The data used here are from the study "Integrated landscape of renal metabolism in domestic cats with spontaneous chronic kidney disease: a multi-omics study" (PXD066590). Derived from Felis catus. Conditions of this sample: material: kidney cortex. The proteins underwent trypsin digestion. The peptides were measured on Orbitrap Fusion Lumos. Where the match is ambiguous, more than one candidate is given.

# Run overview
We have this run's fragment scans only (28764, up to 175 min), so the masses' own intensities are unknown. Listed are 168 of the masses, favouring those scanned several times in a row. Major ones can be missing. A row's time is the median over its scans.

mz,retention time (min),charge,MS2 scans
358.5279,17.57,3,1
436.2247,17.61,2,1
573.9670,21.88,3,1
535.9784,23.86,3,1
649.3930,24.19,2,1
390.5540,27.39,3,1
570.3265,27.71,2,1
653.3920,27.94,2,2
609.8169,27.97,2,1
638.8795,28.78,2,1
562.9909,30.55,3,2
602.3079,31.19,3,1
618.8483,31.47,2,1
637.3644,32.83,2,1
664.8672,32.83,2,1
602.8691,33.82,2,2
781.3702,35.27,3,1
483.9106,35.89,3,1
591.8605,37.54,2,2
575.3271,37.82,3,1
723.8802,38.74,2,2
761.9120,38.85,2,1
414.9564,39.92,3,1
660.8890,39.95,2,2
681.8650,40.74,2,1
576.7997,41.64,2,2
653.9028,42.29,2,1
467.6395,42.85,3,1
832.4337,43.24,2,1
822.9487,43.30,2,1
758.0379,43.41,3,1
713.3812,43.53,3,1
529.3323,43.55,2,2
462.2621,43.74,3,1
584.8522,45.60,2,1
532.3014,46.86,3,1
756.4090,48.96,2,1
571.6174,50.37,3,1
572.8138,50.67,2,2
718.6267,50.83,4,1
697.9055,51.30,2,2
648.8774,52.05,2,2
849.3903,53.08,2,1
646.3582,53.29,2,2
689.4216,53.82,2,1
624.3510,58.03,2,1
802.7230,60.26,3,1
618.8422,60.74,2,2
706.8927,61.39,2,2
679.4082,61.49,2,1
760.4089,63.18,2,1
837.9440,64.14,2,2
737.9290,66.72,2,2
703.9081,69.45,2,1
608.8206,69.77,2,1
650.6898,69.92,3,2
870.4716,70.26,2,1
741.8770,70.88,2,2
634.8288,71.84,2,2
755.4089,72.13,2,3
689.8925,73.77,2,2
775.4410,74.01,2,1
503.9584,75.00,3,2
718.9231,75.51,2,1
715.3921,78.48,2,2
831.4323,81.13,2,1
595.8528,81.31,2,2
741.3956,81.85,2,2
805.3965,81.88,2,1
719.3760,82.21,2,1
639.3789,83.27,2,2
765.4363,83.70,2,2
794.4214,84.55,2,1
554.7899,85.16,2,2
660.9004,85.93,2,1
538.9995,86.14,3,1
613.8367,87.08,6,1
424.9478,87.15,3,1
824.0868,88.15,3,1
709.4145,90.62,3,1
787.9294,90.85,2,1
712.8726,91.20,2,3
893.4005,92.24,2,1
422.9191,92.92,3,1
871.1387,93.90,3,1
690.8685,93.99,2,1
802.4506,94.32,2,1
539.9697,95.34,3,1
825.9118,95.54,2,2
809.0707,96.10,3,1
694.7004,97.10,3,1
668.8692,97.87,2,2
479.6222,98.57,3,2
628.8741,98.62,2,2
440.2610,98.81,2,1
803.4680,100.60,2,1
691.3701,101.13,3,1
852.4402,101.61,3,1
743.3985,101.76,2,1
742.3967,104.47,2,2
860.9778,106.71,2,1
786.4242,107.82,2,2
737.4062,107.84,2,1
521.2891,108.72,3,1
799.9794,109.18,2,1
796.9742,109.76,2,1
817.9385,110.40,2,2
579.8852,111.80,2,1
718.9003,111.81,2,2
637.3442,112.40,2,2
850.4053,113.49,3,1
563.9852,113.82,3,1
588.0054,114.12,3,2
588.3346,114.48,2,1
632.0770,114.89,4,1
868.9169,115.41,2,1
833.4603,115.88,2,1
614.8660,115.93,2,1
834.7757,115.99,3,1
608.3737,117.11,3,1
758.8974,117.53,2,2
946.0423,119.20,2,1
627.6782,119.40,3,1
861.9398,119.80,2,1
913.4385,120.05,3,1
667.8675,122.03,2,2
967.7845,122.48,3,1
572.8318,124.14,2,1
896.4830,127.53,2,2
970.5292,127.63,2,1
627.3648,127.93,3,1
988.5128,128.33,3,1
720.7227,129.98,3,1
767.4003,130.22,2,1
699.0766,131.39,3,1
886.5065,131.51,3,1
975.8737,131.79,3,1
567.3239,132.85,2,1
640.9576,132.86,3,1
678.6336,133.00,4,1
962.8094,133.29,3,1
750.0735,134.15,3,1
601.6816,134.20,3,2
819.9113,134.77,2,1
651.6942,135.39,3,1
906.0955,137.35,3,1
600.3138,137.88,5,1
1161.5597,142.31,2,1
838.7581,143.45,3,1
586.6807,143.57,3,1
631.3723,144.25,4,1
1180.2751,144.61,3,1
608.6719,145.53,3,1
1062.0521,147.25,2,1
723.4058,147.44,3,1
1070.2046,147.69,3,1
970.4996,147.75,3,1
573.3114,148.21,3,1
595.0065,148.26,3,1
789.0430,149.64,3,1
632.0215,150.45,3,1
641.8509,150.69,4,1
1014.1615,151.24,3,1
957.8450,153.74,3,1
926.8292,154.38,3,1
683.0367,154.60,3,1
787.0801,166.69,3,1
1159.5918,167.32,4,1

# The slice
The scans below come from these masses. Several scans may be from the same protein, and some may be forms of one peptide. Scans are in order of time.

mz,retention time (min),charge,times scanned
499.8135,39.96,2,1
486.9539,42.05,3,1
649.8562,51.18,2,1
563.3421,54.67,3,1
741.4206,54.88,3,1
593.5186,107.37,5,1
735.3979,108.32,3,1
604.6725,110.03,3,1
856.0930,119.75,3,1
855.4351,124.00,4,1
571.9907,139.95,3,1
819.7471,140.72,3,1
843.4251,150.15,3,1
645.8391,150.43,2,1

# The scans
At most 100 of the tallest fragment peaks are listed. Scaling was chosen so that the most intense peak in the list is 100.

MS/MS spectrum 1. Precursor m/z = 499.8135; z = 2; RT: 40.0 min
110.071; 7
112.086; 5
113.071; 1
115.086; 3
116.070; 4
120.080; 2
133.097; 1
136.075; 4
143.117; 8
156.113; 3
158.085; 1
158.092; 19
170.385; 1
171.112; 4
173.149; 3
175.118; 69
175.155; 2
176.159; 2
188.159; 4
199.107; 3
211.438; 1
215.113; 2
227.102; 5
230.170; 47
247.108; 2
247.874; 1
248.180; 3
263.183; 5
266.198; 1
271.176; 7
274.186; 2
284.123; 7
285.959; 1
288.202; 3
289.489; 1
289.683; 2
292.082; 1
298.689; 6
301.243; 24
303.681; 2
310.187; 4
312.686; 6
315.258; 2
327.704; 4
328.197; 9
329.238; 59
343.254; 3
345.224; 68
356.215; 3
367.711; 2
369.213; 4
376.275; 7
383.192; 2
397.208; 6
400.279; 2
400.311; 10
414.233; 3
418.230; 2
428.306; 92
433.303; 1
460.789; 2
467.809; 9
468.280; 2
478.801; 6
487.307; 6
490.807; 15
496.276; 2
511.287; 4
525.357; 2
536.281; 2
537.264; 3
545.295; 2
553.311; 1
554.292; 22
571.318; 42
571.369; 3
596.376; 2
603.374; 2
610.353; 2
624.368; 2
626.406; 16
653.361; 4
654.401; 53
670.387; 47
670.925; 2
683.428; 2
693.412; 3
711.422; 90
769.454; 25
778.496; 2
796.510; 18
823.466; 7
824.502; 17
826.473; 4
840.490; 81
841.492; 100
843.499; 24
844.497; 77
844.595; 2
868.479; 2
Peak labels: 175.118 y1 +R, 288.202 y2 +I, 345.224 y3 +G, 571.318 y5 +PE, 670.387 y6 +V, 329.238 b1 +(tmt)-V, 428.306 b2 +V, 525.357 b3 +P, 654.401 b4 +E, 711.422 b5 +G, 824.502 b6 +I, 158.092 y1-NH3, 271.176 y2-NH3, 328.197 y3-NH3, 553.311 y5-H2O, 554.292 y5-NH3, 653.361 y6-NH3, 693.412 b5-H2O, 301.243 a1, 400.311 a2, 626.406 a4, 683.428 a5, 796.510 a6, 490.807 precursor-H2O^2, 143.117 internal-GI-CO, 171.112 internal-GI, 199.107 internal-PE-CO, 227.102 internal-PE, 284.123 internal-PEG, 383.192 internal-VPEG, 397.208 internal-PEGI, 112.086 imm. R-NH3, 230.170 cleaved tag
Peptide: (tmt)-VVPEGIR (prob. 99%)

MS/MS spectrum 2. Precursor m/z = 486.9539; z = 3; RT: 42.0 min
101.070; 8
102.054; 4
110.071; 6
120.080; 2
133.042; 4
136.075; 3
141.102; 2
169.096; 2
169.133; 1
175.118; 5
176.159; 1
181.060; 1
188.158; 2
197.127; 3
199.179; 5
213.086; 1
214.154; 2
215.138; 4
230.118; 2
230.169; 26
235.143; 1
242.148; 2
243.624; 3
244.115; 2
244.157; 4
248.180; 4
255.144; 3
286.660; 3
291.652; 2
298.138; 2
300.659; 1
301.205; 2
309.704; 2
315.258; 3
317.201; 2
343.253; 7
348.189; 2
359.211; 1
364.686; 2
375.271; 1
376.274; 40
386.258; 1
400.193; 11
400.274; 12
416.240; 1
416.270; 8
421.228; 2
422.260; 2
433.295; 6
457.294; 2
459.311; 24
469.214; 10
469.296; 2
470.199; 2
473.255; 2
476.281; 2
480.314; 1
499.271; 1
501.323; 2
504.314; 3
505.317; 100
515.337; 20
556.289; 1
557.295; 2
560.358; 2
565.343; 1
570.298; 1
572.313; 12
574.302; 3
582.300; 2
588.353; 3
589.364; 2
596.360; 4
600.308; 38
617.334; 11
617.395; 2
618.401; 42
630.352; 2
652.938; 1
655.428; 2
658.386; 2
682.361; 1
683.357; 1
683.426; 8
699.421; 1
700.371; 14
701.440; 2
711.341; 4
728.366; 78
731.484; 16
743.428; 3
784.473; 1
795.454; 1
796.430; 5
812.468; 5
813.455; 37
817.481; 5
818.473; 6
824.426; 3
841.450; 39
Peak labels: 376.274 y1 +K(tmt), 505.317 y2 +E, 618.401 y3 +I, 309.704 y3^2, 731.484 y4 +L, 400.193 b3 +RQD, 244.115 b4^2 +S, 600.308 b5 +L, 300.659 b5^2, 728.366 b6 +Q, 364.686 b6^2, 841.450 b7 +L, 421.228 b7^2, 244.157 y2-H2O^2, 469.214 b4-H2O, 470.199 b4-NH3, 582.300 b5-H2O, 291.652 b5-H2O^2, 711.341 b6-NH3, 824.426 b7-NH3, 572.313 a5, 700.371 a6, 813.455 a7, 214.154 internal-LQ-CO, 242.148 internal-LQ, 101.070 imm. Q, 102.054 imm. E, 230.169 cleaved tag
Peptide: RQDSLQLIEK(tmt) (prob. 99%)

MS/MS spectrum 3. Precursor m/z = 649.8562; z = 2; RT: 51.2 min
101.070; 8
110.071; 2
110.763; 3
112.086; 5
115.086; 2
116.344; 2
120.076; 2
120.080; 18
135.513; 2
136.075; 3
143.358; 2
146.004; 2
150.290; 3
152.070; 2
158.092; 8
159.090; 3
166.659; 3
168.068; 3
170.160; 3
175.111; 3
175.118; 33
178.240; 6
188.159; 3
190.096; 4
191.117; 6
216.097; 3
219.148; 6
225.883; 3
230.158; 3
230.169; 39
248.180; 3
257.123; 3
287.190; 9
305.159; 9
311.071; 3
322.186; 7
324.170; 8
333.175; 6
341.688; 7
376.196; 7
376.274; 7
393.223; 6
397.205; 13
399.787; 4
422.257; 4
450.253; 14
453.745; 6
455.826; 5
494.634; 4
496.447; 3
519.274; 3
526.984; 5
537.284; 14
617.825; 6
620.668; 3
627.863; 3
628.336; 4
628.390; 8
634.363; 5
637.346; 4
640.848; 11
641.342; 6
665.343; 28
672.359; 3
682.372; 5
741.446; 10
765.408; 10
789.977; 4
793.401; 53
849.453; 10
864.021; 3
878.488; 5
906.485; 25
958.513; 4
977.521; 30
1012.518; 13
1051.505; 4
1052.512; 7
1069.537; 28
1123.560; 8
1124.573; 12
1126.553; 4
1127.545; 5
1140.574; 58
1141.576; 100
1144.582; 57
Peak labels: 175.118 y1 +R, 322.186 y2 +F, 393.223 y3 +A, 634.363 y5 +QL, 849.453 y7 +SQ, 1012.518 y8 +Y, 287.190 b1 +(tmt)-G, 450.253 b2 +Y, 537.284 b3 +S, 665.343 b4 +Q, 793.401 b5 +Q, 906.485 b6 +L, 977.521 b7 +A, 158.092 y1-NH3, 305.159 y2-NH3, 376.196 y3-NH3, 519.274 b3-H2O, 422.257 a2, 637.346 a4, 765.408 a5, 878.488 a6, 640.848 precursor-H2O^2, 641.342 precursor-NH3^2, 101.070 imm. Q, 112.086 imm. R-NH3, 120.080 imm. F, 136.075 imm. Y, 230.169 cleaved tag
Peptide: (tmt)-GYSQQLAFR (prob. 99%)

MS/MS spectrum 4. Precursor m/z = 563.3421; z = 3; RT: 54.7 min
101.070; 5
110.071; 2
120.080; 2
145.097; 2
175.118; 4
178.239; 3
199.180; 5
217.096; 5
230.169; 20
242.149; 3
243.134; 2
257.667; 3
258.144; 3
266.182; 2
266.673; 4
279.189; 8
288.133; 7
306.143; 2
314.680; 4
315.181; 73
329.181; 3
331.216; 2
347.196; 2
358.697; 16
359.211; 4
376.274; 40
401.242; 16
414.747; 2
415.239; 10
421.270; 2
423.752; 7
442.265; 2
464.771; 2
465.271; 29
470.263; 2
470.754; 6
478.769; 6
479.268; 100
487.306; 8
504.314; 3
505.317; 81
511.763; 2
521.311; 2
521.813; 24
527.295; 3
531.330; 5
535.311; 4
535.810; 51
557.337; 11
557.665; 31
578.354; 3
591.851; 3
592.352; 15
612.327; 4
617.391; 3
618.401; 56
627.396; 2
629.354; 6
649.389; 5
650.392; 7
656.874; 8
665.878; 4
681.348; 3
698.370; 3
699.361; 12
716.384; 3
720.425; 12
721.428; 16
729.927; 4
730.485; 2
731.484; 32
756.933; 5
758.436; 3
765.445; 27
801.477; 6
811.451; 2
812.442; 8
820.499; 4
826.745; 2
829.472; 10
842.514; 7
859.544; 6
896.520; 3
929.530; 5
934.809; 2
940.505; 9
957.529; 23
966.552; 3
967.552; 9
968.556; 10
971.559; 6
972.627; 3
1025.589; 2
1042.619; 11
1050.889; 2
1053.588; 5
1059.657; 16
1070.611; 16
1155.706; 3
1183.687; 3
Relative to scan 2, this peptide measures about 229.16 Da heavier. Shared peaks include scan 2's y1, y2, y3 and y4. Moved by the same mass, divided by the ion's charge: scan 2's b3 to 629.354, b4^2 to 358.697, b5 to 829.472, b5^2 to 415.239, b6 to 957.529.
Peak labels: 376.274 y1 +K(tmt), 505.317 y2 +E, 618.401 y3 +I, 731.484 y4 +L, 859.544 y5 +Q, 972.627 y6 +L, 1059.657 y7 +S, 257.667 b2^2 +(tmt)-RQ, 629.354 b3 +D, 315.181 b3^2, 716.384 b4 +S, 358.697 b4^2, 829.472 b5 +L, 415.239 b5^2, 957.529 b6 +Q, 479.268 b6^2, 1070.611 b7 +L, 535.810 b7^2, 1183.687 b8 +I, 592.352 b8^2, 656.874 b9^2 +E, 487.306 y2-H2O, 842.514 y5-NH3, 421.270 y5-H2O^2, 612.327 b3-NH3, 698.370 b4-H2O, 699.361 b4-NH3, 812.442 b5-NH3, 940.505 b6-NH3, 470.263 b6-H2O^2, 470.754 b6-NH3^2, 1053.588 b7-NH3, 527.295 b7-NH3^2, 801.477 a5, 929.530 a6, 1042.619 a7, 1155.706 a8, 557.337 precursor-H2O^3, 557.665 precursor-NH3^3, 242.149 internal-LQ, 243.134 internal-IE, 329.181 internal-SLQ, 442.265 internal-SLQL, 101.070 imm. Q, 230.169 cleaved tag
Peptide: (tmt)-RQDSLQLIEK(tmt) (prob. 99%)

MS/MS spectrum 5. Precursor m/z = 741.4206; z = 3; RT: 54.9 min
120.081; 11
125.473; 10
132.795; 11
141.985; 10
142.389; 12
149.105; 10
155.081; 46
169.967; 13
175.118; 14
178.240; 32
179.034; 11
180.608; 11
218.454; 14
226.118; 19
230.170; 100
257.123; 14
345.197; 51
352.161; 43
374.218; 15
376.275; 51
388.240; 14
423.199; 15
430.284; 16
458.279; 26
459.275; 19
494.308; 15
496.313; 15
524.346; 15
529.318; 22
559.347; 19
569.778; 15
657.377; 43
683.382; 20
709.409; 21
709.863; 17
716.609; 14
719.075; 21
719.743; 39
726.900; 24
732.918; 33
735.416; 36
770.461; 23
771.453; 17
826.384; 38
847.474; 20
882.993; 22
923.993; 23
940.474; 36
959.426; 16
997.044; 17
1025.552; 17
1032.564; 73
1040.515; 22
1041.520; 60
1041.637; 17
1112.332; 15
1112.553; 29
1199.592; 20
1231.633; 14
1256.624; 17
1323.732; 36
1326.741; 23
Peak labels: 376.275 y1 +K(tmt), 496.313 y4^2 +EEK(tmt), 683.382 y8^2, 726.900 y9^2 +S, 847.474 y11^2 +QL, 882.993 y12^2 +A, 345.197 b1 +(tmt)-D, 458.279 b2 +I, 529.318 b3 +A, 657.377 b4 +Q, 770.461 b5 +L, 1231.633 b10, 923.993 b13^2 +EEK(tmt), 430.284 a2, 735.416 precursor-H2O^3, 230.170 cleaved tag
Peptide: (tmt)-DIAQLSGTSEEEK(tmt)K(tmt) (prob. 99%)

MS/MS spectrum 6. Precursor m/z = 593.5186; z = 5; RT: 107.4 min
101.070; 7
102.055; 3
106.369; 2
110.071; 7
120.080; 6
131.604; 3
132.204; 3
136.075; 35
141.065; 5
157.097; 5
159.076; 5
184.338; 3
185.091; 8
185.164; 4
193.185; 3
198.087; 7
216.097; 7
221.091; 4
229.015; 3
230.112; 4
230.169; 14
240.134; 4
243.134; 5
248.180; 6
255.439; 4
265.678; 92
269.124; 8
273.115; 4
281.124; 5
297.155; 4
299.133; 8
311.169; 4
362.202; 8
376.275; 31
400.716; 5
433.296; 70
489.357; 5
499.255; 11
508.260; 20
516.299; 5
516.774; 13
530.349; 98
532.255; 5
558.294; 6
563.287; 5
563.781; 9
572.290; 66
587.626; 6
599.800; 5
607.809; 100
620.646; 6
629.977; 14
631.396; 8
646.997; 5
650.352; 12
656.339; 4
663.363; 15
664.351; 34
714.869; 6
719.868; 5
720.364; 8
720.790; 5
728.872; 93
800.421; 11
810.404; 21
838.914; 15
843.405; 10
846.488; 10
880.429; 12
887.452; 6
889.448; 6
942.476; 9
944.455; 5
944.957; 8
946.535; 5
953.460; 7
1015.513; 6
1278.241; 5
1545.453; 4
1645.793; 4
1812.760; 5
Peak labels: 376.275 y1 +K(tmt), 433.296 y2 +G, 530.349 y3 +P, 265.678 y3^2, 631.396 y4 +T, 846.488 y7 +GGT, 516.299 b3 +(tmt)-QGT, 663.363 b4 +F, 800.421 b5 +H, 400.716 b5^2, 887.452 b6 +S, 1015.513 b7 +Q, 508.260 b7^2, 572.290 b8^2 +Q, 607.809 b9^2 +A, 664.351 b10^2 +L, 728.872 b11^2 +E, 810.404 b12^2 +Y, 838.914 b13^2 +G, 953.460 b15^2 +TQ, 499.255 b7-H2O^2, 563.287 b8-H2O^2, 563.781 b8-NH3^2, 719.868 b11-H2O^2, 720.364 b11-NH3^2, 880.429 b14-H2O^2, 944.455 b15-H2O^2, 944.957 b15-NH3^2, 141.065 internal-GT-H2O, 157.097 internal-VG, 159.076 internal-GT, 198.087 internal-SQ-H2O, 216.097 internal-SQ, 221.091 internal-YG, 230.112 internal-TQ, 243.134 internal-LE, 101.070 imm. Q, 102.055 imm. E, 110.071 imm. H, 120.080 imm. F, 136.075 imm. Y, 230.169 cleaved tag
Peptide: (tmt)-QGTFHSQQALEYGTQLVGGTTPGK(tmt) (prob. 99%)

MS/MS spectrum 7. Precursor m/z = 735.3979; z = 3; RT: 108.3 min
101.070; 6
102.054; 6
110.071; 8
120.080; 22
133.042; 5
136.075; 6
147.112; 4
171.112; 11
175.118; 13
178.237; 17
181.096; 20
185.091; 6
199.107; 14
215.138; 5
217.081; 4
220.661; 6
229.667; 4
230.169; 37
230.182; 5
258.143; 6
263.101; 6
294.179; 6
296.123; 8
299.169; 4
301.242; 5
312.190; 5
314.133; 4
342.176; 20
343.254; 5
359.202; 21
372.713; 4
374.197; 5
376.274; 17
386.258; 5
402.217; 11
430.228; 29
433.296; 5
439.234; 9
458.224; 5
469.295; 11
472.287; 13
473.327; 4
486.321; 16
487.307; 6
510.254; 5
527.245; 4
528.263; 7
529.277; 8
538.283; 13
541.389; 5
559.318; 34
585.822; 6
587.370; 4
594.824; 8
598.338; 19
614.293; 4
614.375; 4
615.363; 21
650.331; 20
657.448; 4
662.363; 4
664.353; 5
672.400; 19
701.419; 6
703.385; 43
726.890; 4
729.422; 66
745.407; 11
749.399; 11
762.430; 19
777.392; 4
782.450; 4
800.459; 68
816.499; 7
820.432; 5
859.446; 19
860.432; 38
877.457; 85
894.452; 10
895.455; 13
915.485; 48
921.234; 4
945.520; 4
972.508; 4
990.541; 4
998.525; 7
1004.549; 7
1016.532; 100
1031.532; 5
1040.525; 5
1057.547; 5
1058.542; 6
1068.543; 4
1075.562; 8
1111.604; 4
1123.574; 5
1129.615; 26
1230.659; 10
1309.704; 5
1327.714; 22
Peak labels: 175.118 y1 +R, 359.202 y3 +PS, 472.287 y4 +L, 559.318 y5 +S, 672.400 y6 +L, 729.422 y7 +G, 800.459 y8 +A, 915.485 y9 +D, 1016.532 y10 +T, 1129.615 y11 +I, 1230.659 y12 +T, 1327.714 y13 +P, 486.321 b2 +QK(tmt), 615.363 b3 +E, 762.430 b4 +F, 877.457 b5 +D, 439.234 b5^2, 1075.562 b7 +PT, 538.283 b7^2, 594.824 b8^2 +I, 342.176 y3-NH3, 782.450 y8-H2O, 998.525 y10-H2O, 1111.604 y11-H2O, 1309.704 y13-H2O, 469.295 b2-NH3, 598.338 b3-NH3, 745.407 b4-NH3, 372.713 b4-H2O^2, 859.446 b5-H2O, 860.432 b5-NH3, 430.228 b5-H2O^2, 1057.547 b7-H2O, 529.277 b7-H2O^2, 585.822 b8-H2O^2, 101.070 a1, 587.370 a3, 171.112 internal-GL, 181.096 internal-PT-H2O, 185.091 internal-PS, 199.107 internal-PT, 215.138 internal-TI, 217.081 internal-TD, 258.143 internal-GLS, 263.101 internal-FD, 294.179 internal-PTI-H2O, 296.123 internal-DPT-H2O, 312.190 internal-PTI, 314.133 internal-DPT, 487.307 internal-K(tmt)E, 528.263 internal-PTITD, 749.399 internal-K(tmt)EFD, 102.054 imm. E, 120.080 imm. F, 230.169 cleaved tag, 1058.542 b7-H2O iso1
Peptide: QK(tmt)EFDPTITDAGLSLPSR (prob. 99%)

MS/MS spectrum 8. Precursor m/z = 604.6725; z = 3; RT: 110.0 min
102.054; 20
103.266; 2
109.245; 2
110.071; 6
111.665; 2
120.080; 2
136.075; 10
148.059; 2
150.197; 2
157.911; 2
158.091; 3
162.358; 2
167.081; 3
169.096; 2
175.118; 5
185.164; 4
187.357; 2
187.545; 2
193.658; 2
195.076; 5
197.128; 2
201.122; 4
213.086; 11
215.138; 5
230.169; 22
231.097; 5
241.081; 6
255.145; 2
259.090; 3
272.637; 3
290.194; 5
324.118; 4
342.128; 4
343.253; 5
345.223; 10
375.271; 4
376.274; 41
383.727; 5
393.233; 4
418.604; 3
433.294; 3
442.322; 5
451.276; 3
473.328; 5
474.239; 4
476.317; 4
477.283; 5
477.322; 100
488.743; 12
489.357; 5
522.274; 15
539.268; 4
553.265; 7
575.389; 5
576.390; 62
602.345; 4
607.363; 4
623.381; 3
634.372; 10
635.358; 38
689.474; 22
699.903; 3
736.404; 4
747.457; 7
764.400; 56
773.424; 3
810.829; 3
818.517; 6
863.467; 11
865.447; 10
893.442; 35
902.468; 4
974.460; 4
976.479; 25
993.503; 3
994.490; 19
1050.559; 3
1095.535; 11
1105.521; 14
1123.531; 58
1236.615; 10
Peak labels: 376.274 y1 +K(tmt), 477.322 y2 +T, 576.390 y3 +V, 689.474 y4 +I, 818.517 y5 +E, 393.233 b1 +(tmt)-Y, 522.274 b2 +E, 635.358 b3 +L, 764.400 b4 +E, 893.442 b5 +E, 994.490 b6 +T, 1123.531 b7 +E, 1236.615 b8 +I, 451.276 y6-H2O^2, 976.479 b6-H2O, 1105.521 b7-H2O, 607.363 a3, 736.404 a4, 865.447 a5, 1095.535 a7, 201.122 internal-VT, 213.086 internal-ET-H2O, 231.097 internal-ET, 241.081 internal-EE-H2O, 259.090 internal-EE, 102.054 imm. E, 136.075 imm. Y, 230.169 cleaved tag
Peptide: (tmt)-YELEETEIVTK(tmt) (prob. 99%)

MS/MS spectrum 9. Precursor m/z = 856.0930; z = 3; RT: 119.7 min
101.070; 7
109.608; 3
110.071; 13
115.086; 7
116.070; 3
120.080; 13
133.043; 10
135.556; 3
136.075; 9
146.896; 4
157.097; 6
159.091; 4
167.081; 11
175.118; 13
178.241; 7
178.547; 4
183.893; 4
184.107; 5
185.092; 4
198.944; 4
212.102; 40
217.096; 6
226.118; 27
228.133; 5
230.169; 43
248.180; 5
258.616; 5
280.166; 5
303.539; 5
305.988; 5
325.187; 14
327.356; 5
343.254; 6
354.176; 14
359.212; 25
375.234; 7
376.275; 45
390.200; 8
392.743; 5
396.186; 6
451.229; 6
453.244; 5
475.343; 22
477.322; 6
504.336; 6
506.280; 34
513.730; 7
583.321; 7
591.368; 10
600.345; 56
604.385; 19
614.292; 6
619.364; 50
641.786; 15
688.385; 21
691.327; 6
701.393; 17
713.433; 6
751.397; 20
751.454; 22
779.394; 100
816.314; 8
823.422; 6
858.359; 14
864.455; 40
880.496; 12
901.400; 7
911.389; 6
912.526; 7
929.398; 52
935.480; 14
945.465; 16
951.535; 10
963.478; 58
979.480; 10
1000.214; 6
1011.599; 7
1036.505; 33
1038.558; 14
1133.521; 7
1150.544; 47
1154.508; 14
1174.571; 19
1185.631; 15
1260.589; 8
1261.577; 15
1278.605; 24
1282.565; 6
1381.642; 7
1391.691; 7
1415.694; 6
Peak labels: 376.275 y1 +K(tmt), 475.343 y2 +V, 604.385 y3 +E, 751.454 y4 +F, 880.496 y5 +E, 951.535 y6 +A, 1038.558 y7 +S, 1185.631 y8 +F, 451.229 b4, 226.118 b4^2, 614.292 b5 +Y, 858.359 b7 +ED, 929.398 b8 +A, 513.730 b9^2 +P, 1154.508 b10 +Q, 1282.565 b11 +Q, 641.786 b11^2, 1381.642 b12 +V, 691.327 b12^2, 911.389 b8-H2O, 901.400 a8, 354.176 internal-PQQ, 453.244 internal-PQQV, 101.070 imm. Q, 110.071 imm. H, 120.080 imm. F, 136.075 imm. Y, 230.169 cleaved tag
Peptide: IEAHYEDAPQQVFSAEFEVK(tmt) (prob. 99%)

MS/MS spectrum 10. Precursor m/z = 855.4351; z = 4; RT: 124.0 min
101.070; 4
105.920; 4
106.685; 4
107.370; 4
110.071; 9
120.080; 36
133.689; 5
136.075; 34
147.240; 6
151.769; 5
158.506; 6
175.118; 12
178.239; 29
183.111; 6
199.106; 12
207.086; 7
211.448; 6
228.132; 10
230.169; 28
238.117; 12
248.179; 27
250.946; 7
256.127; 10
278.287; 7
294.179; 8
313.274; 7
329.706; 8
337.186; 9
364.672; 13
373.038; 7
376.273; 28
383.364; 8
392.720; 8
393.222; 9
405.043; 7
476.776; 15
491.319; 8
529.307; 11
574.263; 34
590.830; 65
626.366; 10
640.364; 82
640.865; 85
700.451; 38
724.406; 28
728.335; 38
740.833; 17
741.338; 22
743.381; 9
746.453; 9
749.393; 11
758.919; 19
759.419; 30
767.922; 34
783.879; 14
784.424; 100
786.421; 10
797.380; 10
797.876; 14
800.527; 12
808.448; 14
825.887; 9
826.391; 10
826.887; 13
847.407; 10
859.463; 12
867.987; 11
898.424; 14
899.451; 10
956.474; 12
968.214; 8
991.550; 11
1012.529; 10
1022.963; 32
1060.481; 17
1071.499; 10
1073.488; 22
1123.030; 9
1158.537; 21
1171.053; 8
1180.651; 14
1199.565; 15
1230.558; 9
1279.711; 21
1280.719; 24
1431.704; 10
Peak labels: 175.118 y1 +R, 529.307 y5, 784.424 y8 +PGT, 392.720 y8^2, 899.451 y9 +D, 956.474 y10 +G, 1071.499 y11 +D, 1158.537 y12 +S, 476.776 b4^2, 1180.651 b6 +VE, 590.830 b6^2, 1279.711 b7 +V, 640.364 b7^2, 724.406 b9^2 +PA, 767.922 b10^2 +S, 867.987 b12^2 +VT, 228.132 y4-NH3^2, 758.919 b10-H2O^2, 759.419 b10-NH3^2, 808.448 b11-H2O^2, 859.463 b12-NH3^2, 1012.529 b15-H2O^2, 238.117 internal-PAS-H2O, 256.127 internal-PAS, 120.080 imm. F, 136.075 imm. Y, 230.169 cleaved tag, 393.222 y8^2 iso1, 640.865 b7^2 iso1, 1280.719 b7 iso1
Peptide: (tmt)-K(tmt)YSDVEVPASVTGYSFASDGDPGTGSPLR at M+1 (prob. 90%)

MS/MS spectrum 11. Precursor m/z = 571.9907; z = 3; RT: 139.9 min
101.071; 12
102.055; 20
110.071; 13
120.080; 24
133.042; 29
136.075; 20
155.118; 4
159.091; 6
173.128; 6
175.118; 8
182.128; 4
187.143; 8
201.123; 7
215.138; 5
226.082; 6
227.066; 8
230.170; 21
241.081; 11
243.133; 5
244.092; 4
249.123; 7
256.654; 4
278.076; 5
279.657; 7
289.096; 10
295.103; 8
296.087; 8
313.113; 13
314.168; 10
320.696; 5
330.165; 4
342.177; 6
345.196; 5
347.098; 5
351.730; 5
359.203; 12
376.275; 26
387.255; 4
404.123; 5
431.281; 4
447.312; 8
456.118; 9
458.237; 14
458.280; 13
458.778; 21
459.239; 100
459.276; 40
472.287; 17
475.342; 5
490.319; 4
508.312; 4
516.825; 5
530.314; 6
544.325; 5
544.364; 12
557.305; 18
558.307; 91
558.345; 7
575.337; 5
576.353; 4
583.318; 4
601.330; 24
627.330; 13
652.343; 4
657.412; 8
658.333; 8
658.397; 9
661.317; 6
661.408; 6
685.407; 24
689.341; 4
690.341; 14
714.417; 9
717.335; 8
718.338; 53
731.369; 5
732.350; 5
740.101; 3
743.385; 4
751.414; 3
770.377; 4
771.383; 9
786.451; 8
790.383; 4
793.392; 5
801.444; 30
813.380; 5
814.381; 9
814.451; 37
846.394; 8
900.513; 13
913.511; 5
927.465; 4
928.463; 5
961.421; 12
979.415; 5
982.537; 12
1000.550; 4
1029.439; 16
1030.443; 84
Peak labels: 175.118 y1 +R, 359.203 y3 +PS, 472.287 y4 +L, 601.330 y5 +E, 714.417 y6 +I, 801.444 y7 +S, 900.513 y8 +V, 345.196 b1 +(tmt)-D, 458.280 b2 +L, 685.407 b4 +NL, 814.451 b5 +E, 913.511 b6 +V, 1000.550 b7 +S, 342.177 y3-NH3, 583.318 y5-H2O, 982.537 b7-H2O, 544.325 a3, 657.412 a4, 786.451 a5, 102.055 imm. E, 230.170 cleaved tag
Peptide: (tmt)-DLNLEVSIELPSR (prob. 99%)

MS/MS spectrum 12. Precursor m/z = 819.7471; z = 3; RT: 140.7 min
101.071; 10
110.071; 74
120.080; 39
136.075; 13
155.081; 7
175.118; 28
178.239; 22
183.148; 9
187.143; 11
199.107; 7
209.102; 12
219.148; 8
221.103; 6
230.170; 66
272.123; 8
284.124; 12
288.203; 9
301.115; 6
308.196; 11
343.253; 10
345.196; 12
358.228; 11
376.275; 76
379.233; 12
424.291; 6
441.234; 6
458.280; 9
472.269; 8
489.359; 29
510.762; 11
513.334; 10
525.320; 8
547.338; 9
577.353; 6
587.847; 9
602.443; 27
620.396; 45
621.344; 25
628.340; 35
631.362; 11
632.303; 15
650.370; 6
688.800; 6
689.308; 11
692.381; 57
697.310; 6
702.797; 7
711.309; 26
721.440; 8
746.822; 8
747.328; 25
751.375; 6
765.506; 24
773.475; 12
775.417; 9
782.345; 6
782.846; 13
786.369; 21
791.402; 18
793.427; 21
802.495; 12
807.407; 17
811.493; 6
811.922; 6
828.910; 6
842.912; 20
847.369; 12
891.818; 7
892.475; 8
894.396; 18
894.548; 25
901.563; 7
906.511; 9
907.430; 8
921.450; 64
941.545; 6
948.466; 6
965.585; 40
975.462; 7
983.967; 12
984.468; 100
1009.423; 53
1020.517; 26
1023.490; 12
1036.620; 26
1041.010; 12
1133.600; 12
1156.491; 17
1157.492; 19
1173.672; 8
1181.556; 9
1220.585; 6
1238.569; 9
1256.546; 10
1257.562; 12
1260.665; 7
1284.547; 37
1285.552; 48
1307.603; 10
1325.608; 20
Peak labels: 376.275 y1 +K(tmt), 489.359 y2 +I, 602.443 y3 +L, 765.506 y4 +Y, 894.548 y5 +E, 965.585 y6 +A, 1036.620 y7 +A, 1173.672 y8 +H, 358.228 b1 +(tmt)-Q, 472.269 b2 +N, 632.303 b3 +C(cam), 894.396 b5 +FD, 1009.423 b6 +D, 1156.491 b7 +F, 1284.547 b8 +Q, 711.309 b9^2 +H, 746.822 b10^2 +A, 782.345 b11^2 +A, 702.797 b9-NH3^2, 1256.546 a8, 272.123 internal-AAE, 101.071 imm. Q, 110.071 imm. H, 120.080 imm. F, 136.075 imm. Y, 230.170 cleaved tag, 1157.492 b7 iso1, 1285.552 b8 iso1
Peptide: (tmt)-QNC(cam)FDDFQHAAEYLIK(tmt) (prob. 98%)

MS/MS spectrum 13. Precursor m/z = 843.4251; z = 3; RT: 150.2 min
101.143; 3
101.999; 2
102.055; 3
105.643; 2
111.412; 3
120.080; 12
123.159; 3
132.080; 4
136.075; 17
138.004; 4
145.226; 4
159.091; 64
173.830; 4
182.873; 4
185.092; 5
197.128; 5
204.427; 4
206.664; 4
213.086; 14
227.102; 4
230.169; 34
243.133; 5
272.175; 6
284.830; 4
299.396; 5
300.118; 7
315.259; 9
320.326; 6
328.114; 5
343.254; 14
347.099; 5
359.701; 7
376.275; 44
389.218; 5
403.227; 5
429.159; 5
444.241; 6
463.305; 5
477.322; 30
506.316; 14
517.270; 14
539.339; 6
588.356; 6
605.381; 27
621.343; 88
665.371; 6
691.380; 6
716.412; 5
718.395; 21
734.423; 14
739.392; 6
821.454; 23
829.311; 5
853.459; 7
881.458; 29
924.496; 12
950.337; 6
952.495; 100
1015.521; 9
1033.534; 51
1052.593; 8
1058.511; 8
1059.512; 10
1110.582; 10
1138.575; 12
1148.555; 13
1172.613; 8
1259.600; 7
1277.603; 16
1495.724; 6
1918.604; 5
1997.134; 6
Peak labels: 376.275 y1 +K(tmt), 477.322 y2 +T, 605.381 y3 +Q, 734.423 y4 +E, 821.454 y5 +S, 1033.534 y7 +PD, 517.270 y7^2, 1148.555 y8 +D, 1277.603 y9 +E, 343.254 b1 +(tmt)-I, 506.316 b2 +Y, 621.343 b3 +D, 718.395 b4 +P, 881.458 b5 +Y, 952.495 b6 +A, 1138.575 b7 +W, 1495.724 b10 +LED, 588.356 y3-NH3, 716.412 y4-H2O, 1015.521 y7-H2O, 1259.600 y9-H2O, 315.259 a1, 853.459 a5, 924.496 a6, 1110.582 a7, 185.092 internal-DP-CO, 213.086 internal-DP, 243.133 internal-LE, 300.118 internal-PDS, 328.114 internal-DPD, 429.159 internal-PDSE, 102.055 imm. E, 136.075 imm. Y, 159.091 imm. W, 230.169 cleaved tag
Peptide: (tmt)-IYDPYAWLEDPDSEQTK(tmt) (prob. 99%)

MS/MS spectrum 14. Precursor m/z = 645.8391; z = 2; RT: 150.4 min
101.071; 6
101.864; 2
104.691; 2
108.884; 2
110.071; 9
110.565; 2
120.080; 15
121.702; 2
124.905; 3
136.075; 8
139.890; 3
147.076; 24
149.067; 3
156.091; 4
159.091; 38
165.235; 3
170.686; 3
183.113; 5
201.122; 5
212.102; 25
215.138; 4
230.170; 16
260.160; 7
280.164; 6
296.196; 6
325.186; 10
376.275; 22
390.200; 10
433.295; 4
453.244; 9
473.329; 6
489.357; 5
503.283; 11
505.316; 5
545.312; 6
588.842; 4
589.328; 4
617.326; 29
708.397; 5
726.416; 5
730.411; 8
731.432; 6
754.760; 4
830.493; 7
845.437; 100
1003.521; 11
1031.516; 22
Peak labels: 147.076 y1 +Q, 260.160 y2 +I, 390.200 b1 +(tmt)-C(cam), 503.283 b2 +L, 617.326 b3 +N, 730.411 b4 +I, 845.437 b5 +D, 1031.516 b6 +W, 589.328 a3, 1003.521 a6, 101.071 imm. Q, 159.091 imm. W, 230.170 cleaved tag
Peptide: (tmt)-C(cam)LNIDWIQ (prob. 99%)

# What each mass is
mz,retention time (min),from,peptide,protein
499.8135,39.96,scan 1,(tmt)-VVPEGIR,Complement C3 (A0ABI8ASN1)
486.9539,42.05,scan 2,RQDSLQLIEK(tmt),Complement C3 (A0ABI8ASN1)
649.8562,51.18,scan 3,(tmt)-GYSQQLAFR,Complement C3 (A0ABI8ASN1)
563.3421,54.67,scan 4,(tmt)-RQDSLQLIEK(tmt),Complement C3 (A0ABI8ASN1)
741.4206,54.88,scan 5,(tmt)-DIAQLSGTSEEEK(tmt)K(tmt),RMDN1
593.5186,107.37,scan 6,(tmt)-QGTFHSQQALEYGTQLVGGTTPGK(tmt),SUCLG1
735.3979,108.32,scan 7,QK(tmt)EFDPTITDAGLSLPSR,CALD1
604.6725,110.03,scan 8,(tmt)-YELEETEIVTK(tmt),CALD1
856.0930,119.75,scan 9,IEAHYEDAPQQVFSAEFEVK(tmt),Complement C3 (A0ABI8ASN1)
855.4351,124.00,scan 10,(tmt)-K(tmt)YSDVEVPASVTGYSFASDGDPGTGSPLR at M+1,ADD1
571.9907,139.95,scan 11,(tmt)-DLNLEVSIELPSR,Complement C3 (A0ABI8ASN1)
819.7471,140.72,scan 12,(tmt)-QNC(cam)FDDFQHAAEYLIK(tmt),PREP
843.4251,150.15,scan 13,(tmt)-IYDPYAWLEDPDSEQTK(tmt),PREP
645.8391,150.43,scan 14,(tmt)-C(cam)LNIDWIQ,PREP

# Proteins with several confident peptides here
- Scans 1, 2, 3, 4, 9 and 11: 5 peptides of Complement C3 (C3, A0ABI8ASN1). These scans cover residues 206-225, 932-938, 1043-1061 and 1369-1381 of its 1741 residues.
- Scans 7 and 8: 2 peptides of Caldesmon 1 (CALD1, A0ABI7WW06). These scans cover residues 118-135 and 160-170 of its 786 residues.
- Scans 12, 13 and 14: 3 peptides of Prolyl endopeptidase (PREP, A0ABI7VX42). These scans cover residues 45-61, 545-560 and 724-731 of its 731 residues.